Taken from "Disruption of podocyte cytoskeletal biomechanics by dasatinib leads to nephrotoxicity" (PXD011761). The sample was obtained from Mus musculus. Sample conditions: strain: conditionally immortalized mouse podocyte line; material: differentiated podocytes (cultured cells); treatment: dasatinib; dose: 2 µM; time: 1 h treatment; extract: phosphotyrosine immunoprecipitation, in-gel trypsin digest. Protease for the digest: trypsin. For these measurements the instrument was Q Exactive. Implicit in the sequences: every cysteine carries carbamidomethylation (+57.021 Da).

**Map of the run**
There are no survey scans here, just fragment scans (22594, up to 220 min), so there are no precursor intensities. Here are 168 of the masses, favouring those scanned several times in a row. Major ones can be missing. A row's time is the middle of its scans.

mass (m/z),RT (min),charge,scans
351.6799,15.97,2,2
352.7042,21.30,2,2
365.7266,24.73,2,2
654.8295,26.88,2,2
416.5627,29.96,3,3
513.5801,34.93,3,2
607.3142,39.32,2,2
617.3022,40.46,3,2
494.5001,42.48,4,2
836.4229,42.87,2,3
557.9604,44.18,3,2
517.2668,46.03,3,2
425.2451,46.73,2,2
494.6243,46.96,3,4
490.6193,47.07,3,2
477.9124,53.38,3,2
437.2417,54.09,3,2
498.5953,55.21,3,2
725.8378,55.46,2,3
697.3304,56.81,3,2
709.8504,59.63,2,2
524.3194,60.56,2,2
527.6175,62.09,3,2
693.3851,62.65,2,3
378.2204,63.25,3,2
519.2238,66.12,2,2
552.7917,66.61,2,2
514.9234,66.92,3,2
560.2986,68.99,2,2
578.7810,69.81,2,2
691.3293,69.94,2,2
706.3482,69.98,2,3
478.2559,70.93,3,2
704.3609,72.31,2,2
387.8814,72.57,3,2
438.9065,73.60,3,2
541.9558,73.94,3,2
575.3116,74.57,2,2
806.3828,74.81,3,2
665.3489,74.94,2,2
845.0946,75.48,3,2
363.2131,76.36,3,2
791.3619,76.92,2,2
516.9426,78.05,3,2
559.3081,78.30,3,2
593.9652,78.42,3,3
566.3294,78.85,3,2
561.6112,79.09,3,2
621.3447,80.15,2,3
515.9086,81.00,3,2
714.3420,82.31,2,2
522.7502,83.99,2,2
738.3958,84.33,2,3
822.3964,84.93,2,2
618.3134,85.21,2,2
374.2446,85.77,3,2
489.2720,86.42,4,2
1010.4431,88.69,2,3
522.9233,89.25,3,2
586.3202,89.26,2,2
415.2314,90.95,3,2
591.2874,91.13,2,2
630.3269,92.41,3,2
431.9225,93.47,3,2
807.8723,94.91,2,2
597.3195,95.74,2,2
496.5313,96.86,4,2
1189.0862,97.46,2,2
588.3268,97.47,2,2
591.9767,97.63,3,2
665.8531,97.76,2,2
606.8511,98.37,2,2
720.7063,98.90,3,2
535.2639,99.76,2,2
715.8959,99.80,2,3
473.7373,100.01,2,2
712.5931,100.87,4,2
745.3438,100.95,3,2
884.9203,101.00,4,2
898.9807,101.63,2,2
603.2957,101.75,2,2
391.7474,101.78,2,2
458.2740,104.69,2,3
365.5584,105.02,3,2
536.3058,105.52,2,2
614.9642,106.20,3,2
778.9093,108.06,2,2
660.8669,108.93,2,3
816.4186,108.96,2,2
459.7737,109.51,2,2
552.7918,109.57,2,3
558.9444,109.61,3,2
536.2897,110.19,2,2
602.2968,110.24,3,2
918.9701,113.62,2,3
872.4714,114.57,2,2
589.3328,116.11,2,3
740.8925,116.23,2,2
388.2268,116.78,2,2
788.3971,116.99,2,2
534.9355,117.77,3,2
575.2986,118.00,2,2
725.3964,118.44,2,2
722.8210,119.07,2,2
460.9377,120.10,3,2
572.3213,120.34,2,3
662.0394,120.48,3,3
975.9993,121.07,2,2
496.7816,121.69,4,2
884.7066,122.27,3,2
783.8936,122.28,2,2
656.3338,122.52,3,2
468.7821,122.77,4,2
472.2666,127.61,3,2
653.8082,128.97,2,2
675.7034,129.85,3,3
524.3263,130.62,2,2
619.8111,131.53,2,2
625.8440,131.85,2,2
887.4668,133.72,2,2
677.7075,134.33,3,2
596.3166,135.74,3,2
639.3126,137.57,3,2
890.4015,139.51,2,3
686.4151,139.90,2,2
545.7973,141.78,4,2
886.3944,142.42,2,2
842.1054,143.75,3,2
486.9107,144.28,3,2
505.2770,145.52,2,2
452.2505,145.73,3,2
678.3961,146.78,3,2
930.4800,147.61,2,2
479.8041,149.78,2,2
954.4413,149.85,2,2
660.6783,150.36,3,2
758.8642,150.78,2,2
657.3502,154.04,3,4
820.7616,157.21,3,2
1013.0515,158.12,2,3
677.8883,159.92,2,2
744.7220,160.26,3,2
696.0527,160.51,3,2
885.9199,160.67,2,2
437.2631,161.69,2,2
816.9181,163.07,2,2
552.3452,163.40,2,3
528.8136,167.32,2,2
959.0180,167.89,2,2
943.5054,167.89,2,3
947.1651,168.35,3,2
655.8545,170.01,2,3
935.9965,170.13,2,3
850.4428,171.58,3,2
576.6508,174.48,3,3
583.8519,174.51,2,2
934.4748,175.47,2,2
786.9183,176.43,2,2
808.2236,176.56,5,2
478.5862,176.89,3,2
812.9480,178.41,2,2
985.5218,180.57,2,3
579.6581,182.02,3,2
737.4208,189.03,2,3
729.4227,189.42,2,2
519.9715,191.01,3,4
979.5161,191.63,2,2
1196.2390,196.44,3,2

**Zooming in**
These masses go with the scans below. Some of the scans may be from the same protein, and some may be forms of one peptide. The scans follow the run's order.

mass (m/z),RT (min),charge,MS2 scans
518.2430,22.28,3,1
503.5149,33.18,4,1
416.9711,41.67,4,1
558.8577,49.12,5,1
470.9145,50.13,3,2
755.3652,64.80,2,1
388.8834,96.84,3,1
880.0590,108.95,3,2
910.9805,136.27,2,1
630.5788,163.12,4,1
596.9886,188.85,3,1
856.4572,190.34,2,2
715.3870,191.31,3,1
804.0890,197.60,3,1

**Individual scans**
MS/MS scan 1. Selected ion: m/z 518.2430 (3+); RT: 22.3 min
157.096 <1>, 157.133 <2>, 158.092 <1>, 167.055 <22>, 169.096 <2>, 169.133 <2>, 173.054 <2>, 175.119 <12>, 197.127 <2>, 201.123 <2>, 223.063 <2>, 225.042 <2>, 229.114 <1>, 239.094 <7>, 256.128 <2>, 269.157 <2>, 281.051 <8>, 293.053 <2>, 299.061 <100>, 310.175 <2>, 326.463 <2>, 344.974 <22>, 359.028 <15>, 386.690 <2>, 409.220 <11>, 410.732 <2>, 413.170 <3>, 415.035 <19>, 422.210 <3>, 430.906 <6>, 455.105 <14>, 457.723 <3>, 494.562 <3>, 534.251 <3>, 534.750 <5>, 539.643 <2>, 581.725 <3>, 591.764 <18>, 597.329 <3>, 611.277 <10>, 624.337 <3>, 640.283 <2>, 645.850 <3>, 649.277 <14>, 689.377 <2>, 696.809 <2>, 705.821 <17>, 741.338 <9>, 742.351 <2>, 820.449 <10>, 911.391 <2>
Plausible peptides:
- AALDDRYHSDFSR (secure)
Peak labels:
mz,ion
158.092,y1-NH3
175.119,y1
409.220,y3
494.562,y12+++
534.251,y8++
591.764,y9++
611.277,y5
649.277,y10++
696.809,y11-H2O++
705.821,y11++
741.338,y12++
911.391,y7

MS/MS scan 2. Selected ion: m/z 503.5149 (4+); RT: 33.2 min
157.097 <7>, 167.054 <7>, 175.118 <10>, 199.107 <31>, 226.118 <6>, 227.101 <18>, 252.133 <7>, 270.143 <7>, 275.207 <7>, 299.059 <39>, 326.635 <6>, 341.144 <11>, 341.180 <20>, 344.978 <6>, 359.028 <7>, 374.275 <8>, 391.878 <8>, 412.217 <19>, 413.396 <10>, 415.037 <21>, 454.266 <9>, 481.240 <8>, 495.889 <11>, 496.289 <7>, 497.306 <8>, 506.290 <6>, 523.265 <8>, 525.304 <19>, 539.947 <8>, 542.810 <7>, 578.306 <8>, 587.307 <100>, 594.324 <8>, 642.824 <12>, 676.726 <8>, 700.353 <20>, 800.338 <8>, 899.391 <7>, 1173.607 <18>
Plausible peptides:
- APTAALSPEPQDSKEDVKK (probable)
Peak labels:
mz,ion
199.107,int PT
226.118,int PQ
227.101,int PE
252.133,b3-H2O
270.143,b3
275.207,y2
341.144,int PQD
341.180,b4
374.275,y3
391.878,y10+++
412.217,b5
454.266,int PTAAL
497.306,a6
525.304,b6
578.306,y10-H2O++
587.307,y10++
594.324,b7-H2O
642.824,y11-H2O++
700.353,y12++
1173.607,y10

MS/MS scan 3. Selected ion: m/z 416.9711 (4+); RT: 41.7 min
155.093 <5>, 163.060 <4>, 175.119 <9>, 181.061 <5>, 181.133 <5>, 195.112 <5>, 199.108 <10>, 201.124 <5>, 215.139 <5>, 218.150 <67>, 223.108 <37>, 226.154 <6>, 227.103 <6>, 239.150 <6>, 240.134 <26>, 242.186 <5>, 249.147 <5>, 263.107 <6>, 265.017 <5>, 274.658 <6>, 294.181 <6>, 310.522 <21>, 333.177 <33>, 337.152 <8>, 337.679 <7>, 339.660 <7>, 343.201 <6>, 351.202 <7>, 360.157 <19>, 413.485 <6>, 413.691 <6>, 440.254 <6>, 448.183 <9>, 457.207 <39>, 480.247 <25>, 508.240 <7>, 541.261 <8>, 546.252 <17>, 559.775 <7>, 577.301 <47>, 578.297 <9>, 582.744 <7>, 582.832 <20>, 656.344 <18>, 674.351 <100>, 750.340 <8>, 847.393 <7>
Plausible peptides:
- LKSYENQKPPFDAK (probable)
Peak labels:
mz,ion
195.112,int PP
201.124,y2-NH3
218.150,y2
226.154,int KP
242.186,b2
333.177,y3
337.679,y6++
360.157,int PFD
457.207,int PPFD
480.247,y4
508.240,int KSYE
577.301,y5
578.297,y10-H2O++
656.344,y6-H2O
674.351,y6

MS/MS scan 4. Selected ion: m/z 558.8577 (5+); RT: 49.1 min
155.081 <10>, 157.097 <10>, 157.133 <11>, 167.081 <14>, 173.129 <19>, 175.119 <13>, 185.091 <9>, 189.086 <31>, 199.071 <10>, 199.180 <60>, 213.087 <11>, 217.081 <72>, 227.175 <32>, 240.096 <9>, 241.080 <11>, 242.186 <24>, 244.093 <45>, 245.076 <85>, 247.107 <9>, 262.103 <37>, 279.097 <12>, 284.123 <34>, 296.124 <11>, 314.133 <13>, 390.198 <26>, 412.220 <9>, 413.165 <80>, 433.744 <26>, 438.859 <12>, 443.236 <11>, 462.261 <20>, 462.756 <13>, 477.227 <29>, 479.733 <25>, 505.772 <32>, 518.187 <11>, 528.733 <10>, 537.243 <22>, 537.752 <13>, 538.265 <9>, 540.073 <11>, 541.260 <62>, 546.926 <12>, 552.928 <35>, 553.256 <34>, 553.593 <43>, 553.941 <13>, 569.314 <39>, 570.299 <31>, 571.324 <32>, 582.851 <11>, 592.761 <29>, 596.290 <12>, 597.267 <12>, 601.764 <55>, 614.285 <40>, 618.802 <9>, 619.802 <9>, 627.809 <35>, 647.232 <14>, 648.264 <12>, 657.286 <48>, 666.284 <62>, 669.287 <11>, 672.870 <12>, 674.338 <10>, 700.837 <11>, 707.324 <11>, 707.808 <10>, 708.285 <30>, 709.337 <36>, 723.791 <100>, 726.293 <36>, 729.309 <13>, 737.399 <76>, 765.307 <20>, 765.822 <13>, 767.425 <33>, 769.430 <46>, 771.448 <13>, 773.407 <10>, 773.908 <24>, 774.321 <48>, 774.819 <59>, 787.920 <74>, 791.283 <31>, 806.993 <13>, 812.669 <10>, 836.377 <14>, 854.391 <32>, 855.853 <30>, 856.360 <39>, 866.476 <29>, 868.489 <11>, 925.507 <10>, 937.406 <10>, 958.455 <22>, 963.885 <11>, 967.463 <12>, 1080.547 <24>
Plausible peptides:
- LLKPGEEPSEYTDEEDTKDHSKQD (secure)
Peak labels:
mz,ion
199.180,a2
227.175,b2
244.093,y2-H2O
245.076,y2-NH3
262.103,y2
284.123,int PGE
296.124,int EPS-H2O
314.133,int EPS
390.198,y3
413.165,int PGEE
477.227,y4
479.733,y8++
528.733,y9-NH3++
537.243,y9++
592.761,y10-H2O++
597.267,y5-NH3
601.764,y10++
614.285,y5
657.286,y11-H2O++
666.284,y11++
723.791,y12++
729.309,y6
765.307,y13-H2O++
765.822,y13-NH3++
767.425,b7
774.321,y13++
774.819,y13++ 13C
812.669,y21+++
855.853,y14++
856.360,y14++ 13C
958.455,y8
963.885,y16++
1080.547,b10

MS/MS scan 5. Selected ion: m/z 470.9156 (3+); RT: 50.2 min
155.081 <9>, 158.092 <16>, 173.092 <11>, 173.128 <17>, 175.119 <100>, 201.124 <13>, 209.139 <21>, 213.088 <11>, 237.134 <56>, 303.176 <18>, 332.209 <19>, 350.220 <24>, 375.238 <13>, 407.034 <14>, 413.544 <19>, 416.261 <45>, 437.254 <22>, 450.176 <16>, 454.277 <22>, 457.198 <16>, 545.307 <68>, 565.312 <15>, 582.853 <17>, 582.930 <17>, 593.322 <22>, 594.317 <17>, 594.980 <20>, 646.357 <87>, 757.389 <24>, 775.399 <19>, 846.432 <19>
Plausible peptides:
- HVISQAETELQR (secure)
Peak labels:
mz,ion
158.092,y1-NH3
173.128,int IS-CO
175.119,y1
201.124,int IS
209.139,a2
237.134,b2
303.176,y2
332.209,b3-H2O
350.220,b3
416.261,y3
437.254,b4
545.307,y4
565.312,b5
646.357,y5
757.389,y6-H2O
775.399,y6
846.432,y7

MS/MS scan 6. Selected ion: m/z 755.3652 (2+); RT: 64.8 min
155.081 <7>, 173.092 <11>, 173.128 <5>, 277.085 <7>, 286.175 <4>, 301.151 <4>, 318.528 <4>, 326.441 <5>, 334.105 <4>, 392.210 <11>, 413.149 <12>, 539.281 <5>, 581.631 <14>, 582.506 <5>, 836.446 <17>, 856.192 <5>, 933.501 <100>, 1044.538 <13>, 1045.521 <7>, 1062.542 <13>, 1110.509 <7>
Plausible peptides:
- ATAGM[+15.9949]EPPSLFGSTK (secure)
Peak labels:
mz,ion
155.081,b2-H2O
173.092,b2
277.085,int M[+15.9949]E
301.151,b4
334.105,int GM[+15.9949]E
392.210,y4
539.281,y5
836.446,y8
933.501,y9
1044.538,y10-H2O
1045.521,y10-NH3
1062.542,y10

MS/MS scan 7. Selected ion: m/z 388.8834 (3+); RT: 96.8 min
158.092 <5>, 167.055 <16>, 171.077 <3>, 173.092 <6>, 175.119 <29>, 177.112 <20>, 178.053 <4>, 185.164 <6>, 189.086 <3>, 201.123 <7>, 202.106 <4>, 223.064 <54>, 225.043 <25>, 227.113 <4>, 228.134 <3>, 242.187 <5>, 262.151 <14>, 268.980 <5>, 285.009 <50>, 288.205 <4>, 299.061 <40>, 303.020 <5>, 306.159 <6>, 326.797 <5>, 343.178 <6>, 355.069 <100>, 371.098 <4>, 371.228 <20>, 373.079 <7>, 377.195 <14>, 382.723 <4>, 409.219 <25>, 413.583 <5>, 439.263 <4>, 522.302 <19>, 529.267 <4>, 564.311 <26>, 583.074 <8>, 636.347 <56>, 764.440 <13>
Plausible peptides:
- ATDLKNLFSR (secure)
Peak labels:
mz,ion
158.092,y1-NH3
173.092,b2
175.119,y1
262.151,y2
382.723,y6++
409.219,y3
439.263,y7++
522.302,y4
636.347,y5
764.440,y6

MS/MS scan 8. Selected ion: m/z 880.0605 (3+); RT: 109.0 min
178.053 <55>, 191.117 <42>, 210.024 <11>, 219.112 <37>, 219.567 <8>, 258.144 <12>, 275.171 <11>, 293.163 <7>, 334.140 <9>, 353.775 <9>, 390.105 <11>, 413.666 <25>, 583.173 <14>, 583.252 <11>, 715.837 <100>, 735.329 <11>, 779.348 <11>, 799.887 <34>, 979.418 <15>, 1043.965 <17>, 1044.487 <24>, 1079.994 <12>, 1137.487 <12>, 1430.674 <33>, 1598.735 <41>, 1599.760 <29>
Plausible peptides:
- FAFDACNDVPAPPKESSASEGADQK (probable)
Peak labels:
mz,ion
191.117,a2
219.112,b2
258.144,y2-NH3
275.171,y2
334.140,int AFD
390.105,int CND
715.837,y14++
799.887,y16++
979.418,y10
1043.965,y20++
1137.487,b10
1430.674,y14
1598.735,y16

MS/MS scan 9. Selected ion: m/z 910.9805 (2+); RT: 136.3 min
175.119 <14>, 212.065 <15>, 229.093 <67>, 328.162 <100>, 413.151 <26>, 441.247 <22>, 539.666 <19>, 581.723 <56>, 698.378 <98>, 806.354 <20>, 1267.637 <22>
Plausible peptides:
- NNVLIVCVPNPPLDEK (probable)
Peak labels:
mz,ion
212.065,b2-NH3
229.093,b2
328.162,b3
441.247,b4
698.378,y6
1267.637,y11

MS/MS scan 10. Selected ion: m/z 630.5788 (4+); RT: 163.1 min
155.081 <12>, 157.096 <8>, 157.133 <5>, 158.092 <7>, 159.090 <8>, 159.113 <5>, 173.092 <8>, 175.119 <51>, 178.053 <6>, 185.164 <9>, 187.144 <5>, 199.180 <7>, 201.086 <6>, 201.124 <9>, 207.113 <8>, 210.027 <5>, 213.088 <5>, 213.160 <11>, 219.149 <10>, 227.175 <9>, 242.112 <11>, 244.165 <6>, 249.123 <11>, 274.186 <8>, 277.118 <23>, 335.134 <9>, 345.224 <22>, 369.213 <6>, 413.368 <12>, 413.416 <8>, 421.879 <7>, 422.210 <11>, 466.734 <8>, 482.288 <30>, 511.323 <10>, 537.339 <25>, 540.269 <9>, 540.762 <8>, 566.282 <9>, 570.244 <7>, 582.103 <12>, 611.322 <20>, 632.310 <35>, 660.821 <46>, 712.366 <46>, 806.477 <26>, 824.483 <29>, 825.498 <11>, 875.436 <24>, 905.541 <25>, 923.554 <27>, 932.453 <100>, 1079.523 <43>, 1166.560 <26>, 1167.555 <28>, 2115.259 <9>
Plausible peptides:
- EALKLPTAVFEGPSFGYTEHAVR (secure)
Peak labels:
mz,ion
155.081,int GP
158.092,y1-NH3
173.092,a2
175.119,y1
201.086,b2
242.112,int GPS
249.123,int FE-CO
274.186,y2
277.118,int FE
345.224,y3
369.213,int PTAV
421.879,y11+++
466.734,y8++
482.288,y4
537.339,b5-H2O
540.269,y9++
611.322,y5
632.310,y11++
660.821,y12++
712.366,y6
806.477,b8-H2O
824.483,b8
875.436,y7
905.541,b9-H2O
923.554,b9
932.453,y8
1079.523,y9
1166.560,y10
1167.555,y10 13C

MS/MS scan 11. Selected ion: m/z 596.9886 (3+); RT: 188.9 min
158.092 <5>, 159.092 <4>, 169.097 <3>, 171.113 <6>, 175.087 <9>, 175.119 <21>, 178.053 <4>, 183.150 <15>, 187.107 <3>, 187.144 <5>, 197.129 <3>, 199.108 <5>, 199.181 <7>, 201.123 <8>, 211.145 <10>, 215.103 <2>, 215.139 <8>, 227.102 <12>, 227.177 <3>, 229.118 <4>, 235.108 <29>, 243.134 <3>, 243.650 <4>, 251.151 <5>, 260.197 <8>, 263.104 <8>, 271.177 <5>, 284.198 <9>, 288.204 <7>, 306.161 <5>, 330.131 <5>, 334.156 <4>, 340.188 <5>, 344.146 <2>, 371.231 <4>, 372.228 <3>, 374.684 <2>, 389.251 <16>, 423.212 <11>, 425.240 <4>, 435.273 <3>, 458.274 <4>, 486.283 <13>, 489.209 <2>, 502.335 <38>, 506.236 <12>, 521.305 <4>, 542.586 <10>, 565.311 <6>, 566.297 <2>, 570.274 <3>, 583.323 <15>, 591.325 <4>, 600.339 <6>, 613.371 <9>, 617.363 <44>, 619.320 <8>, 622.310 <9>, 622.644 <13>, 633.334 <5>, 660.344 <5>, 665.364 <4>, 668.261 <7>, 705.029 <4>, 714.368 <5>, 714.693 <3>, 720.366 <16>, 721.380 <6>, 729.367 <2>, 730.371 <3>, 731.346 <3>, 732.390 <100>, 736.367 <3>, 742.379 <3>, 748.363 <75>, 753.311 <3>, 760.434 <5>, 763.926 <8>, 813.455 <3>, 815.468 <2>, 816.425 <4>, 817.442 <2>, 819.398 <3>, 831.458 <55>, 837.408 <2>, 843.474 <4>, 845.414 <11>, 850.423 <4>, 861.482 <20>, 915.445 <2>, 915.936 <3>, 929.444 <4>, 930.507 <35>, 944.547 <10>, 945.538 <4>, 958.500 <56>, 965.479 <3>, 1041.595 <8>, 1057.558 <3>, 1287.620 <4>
Plausible peptides:
- DFSRLEPLVDDLTLR (secure)
Peak labels:
mz,ion
158.092,y1-NH3
175.119,y1
183.150,int PL-CO
187.107,int VD-CO
187.144,int LT-CO
197.129,int LT-H2O
199.108,int EP-CO
201.123,int DL-CO
211.145,int PL
215.103,int VD
215.139,int LT
227.102,int EP
229.118,int DL
235.108,a2
243.134,int LE
263.104,b2
271.177,y2-NH3
288.204,y2
330.131,int VDD
340.188,int LEP
344.146,int DDL
372.228,y3-NH3
374.684,b6++
389.251,y3
423.212,b7++
425.240,int PLVD
489.209,b4-NH3
502.335,y4
506.236,b4
521.305,y9++
591.325,a5
600.339,y5-NH3
617.363,y5
619.320,b5
720.366,a6
732.390,y6
742.379,b13-H2O++
748.363,b6
763.926,y13++
813.455,y7-H2O
831.458,y7
845.414,b7
930.507,a8
944.547,y8
958.500,b8
1041.595,y9
1287.620,b11

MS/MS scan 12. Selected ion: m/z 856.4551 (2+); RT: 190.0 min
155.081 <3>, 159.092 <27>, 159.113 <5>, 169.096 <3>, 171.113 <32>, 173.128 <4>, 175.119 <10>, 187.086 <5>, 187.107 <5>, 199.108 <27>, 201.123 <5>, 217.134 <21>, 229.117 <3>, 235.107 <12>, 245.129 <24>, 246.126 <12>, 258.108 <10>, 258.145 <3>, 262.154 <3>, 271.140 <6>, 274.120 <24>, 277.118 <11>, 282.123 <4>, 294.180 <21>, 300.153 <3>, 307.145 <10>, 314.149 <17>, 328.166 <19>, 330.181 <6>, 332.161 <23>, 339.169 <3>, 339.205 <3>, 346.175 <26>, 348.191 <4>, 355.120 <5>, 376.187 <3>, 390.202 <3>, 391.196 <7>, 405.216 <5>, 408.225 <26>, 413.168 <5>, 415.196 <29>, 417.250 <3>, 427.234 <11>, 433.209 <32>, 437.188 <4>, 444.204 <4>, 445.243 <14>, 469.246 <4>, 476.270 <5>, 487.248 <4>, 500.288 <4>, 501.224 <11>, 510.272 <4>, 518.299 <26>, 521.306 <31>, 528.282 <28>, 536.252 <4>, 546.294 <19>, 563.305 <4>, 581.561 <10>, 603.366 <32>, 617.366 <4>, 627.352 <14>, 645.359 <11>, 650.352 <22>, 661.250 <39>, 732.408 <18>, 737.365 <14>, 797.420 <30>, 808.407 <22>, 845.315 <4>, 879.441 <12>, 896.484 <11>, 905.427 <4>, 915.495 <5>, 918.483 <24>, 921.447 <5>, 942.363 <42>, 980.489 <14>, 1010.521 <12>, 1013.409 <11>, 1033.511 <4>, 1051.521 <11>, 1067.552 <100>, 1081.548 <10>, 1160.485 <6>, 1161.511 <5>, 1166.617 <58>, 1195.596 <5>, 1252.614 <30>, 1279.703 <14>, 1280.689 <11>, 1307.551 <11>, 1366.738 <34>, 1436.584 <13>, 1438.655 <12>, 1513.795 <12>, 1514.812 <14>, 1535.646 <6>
Plausible peptides:
- TPFSLVGNVFELNFK (secure)
Peak labels:
mz,ion
171.113,a2
173.128,int SL-CO
199.108,b2
201.123,int SL
217.134,int PF-CO
235.107,int FS
245.129,int PF
271.140,int VGN
277.118,int FE
294.180,y2
314.149,int PFS-H2O
328.166,b3-H2O
330.181,int FSL-H2O
332.161,int PFS
346.175,b3
348.191,int FSL
376.187,int VFE
390.202,int FEL
391.196,y3-NH3
405.216,a4
408.225,y3
415.196,b4-H2O
433.209,b4
445.243,int PFSL
518.299,a5
521.306,y4
528.282,b5-H2O
546.294,b5
617.366,a6
627.352,b6-H2O
645.359,b6
650.352,y5
797.420,y6
896.484,y7
915.495,b9
1010.521,y8
1067.552,y9
1166.617,y10
1279.703,y11
1366.738,y12
1513.795,y13
Likely co-fragmented peptide: LCYVALDFEQEM[+15.9949]ATAASSSSLEK [z=3] - b2 274.120, b3 437.188, y4 476.270, b4 536.252, y5 563.305, y7 737.365, y8 808.407, y9 879.441, y10 980.489, y11 1051.521

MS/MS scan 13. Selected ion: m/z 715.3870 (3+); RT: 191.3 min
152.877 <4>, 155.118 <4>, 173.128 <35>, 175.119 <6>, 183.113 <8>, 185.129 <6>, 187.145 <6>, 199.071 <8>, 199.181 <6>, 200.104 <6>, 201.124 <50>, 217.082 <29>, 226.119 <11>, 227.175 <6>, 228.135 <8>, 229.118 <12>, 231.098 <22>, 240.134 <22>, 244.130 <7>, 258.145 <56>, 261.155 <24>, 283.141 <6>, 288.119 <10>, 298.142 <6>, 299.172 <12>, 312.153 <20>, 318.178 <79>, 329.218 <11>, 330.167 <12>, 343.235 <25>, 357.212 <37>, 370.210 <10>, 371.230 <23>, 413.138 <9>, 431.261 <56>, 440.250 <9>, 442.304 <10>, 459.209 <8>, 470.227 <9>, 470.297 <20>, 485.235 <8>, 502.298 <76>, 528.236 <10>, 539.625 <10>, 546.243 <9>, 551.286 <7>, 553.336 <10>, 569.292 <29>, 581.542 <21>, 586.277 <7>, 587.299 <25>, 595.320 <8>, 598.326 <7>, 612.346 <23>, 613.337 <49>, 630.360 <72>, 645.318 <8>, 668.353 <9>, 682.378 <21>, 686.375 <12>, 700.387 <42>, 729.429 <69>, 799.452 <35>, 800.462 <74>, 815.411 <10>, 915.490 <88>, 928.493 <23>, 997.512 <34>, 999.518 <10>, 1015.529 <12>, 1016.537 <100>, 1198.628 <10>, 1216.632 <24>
Plausible peptides:
- ISGLVTEVESLTDAVQALGNK (secure)
Peak labels:
mz,ion
173.128,a2
183.113,b2-H2O
185.129,int AL
199.071,int ES-H2O
200.104,int QA
201.124,b2
217.082,int ES
228.135,int VQ
229.118,int EV
231.098,int TE
240.134,b3-H2O
244.130,y2-NH3
258.145,b3
261.155,y2
288.119,int TDA
299.172,int AVQ
312.153,int VTE-H2O
318.178,y3
330.167,int VTE
343.235,a4
357.212,int SGLV
370.210,int AVQA
371.230,b4
431.261,y4
442.304,a5
459.209,int TEVE
470.297,b5
502.298,y5
553.336,b6-H2O
613.337,y6-NH3
630.360,y6
682.378,b7-H2O
700.387,b7
729.429,y7
799.452,b8
800.462,y8
915.490,y9
928.493,b9
997.512,b10-H2O
999.518,y10-NH3
1015.529,b10
1016.537,y10
1198.628,y12-H2O

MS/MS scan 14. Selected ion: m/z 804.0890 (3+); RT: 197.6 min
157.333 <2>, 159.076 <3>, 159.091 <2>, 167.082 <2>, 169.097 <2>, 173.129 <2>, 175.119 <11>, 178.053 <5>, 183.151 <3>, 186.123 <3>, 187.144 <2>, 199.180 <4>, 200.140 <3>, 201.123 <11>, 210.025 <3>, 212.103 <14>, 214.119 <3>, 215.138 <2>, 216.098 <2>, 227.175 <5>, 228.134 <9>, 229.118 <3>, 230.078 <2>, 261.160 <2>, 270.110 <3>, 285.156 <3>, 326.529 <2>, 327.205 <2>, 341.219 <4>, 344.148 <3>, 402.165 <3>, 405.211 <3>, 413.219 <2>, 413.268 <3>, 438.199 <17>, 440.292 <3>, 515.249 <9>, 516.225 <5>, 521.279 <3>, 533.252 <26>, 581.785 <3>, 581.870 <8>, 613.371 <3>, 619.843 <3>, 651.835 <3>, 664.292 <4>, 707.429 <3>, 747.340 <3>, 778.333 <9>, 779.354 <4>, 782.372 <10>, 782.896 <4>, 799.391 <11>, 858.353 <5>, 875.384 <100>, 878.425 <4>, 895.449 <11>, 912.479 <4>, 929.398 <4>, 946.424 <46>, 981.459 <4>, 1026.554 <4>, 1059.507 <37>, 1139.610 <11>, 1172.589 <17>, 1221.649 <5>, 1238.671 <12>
Plausible peptides:
- ADTNLGNILLNVLIAPNMPCTR (secure)
Peak labels:
mz,ion
159.076,a2
169.097,int AP
175.119,y1
186.123,int NV-CO
199.180,int IL-CO
200.140,int NL-CO
212.103,int PN
214.119,int NV
216.098,int TN
227.175,int IL
228.134,int NL
270.110,b3-H2O
285.156,int NLG
327.205,int LNV
341.219,int NIL
402.165,b4
438.199,y7++
515.249,b5
516.225,y4-NH3
533.252,y4
664.292,y5
778.333,y6
782.372,b8-NH3
799.391,b8
858.353,y7-NH3
875.384,y7
895.449,b9-NH3
912.479,b9
929.398,y8-NH3
946.424,y8
1059.507,y9
1139.610,b11
1172.589,y10
1221.649,b12-NH3
1238.671,b12

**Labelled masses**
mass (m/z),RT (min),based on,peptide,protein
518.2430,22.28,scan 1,AALDDRYHSDFSR,Safb
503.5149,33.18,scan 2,APTAALSPEPQDSKEDVKK,Safb (or a close relative)
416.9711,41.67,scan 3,LKSYENQKPPFDAK,Por
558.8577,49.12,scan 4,LLKPGEEPSEYTDEEDTKDHSKQD,Pgrmc2
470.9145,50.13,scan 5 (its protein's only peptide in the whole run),HVISQAETELQR,Cibar1 (rests on one peptide)
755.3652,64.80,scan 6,ATAGM[+15.9949]EPPSLFGSTK,Nup50
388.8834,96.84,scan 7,ATDLKNLFSR,Safb
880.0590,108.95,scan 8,FAFDACNDVPAPPKESSASEGADQK,Safb (or a close relative)
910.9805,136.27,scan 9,NNVLIVCVPNPPLDEK,Nup50
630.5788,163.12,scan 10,EALKLPTAVFEGPSFGYTEHAVR,Dtnb
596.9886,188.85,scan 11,DFSRLEPLVDDLTLR,Ikbip
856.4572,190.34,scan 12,TPFSLVGNVFELNFK,Rpn2
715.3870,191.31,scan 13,ISGLVTEVESLTDAVQALGNK,Ikbip
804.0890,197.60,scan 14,ADTNLGNILLNVLIAPNMPCTR,Nup50

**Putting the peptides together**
- Scans 1, 2, 7 and 8: 4 peptides of Scaffold attachment factor B1 (Safb, D3YXK2). These scans cover residues 360-403, 441-450 and 752-764 of its 937 residues. 2 of the peptides could also come from a close relative.
- Scans 6, 9 and 14: 3 peptides of Nuclear pore complex protein Nup50 (Nup50, Q9JIH2). These scans cover residues 215-229, 395-416 and 420-435 of its 466 residues.
- Scans 11 and 13: 2 peptides of Isoform 2 of Inhibitor of nuclear factor kappa-B kinase-interacting protein (Ikbip, Q9DBZ1-2). These scans cover residues 179-199 and 287-301 of its 345 residues.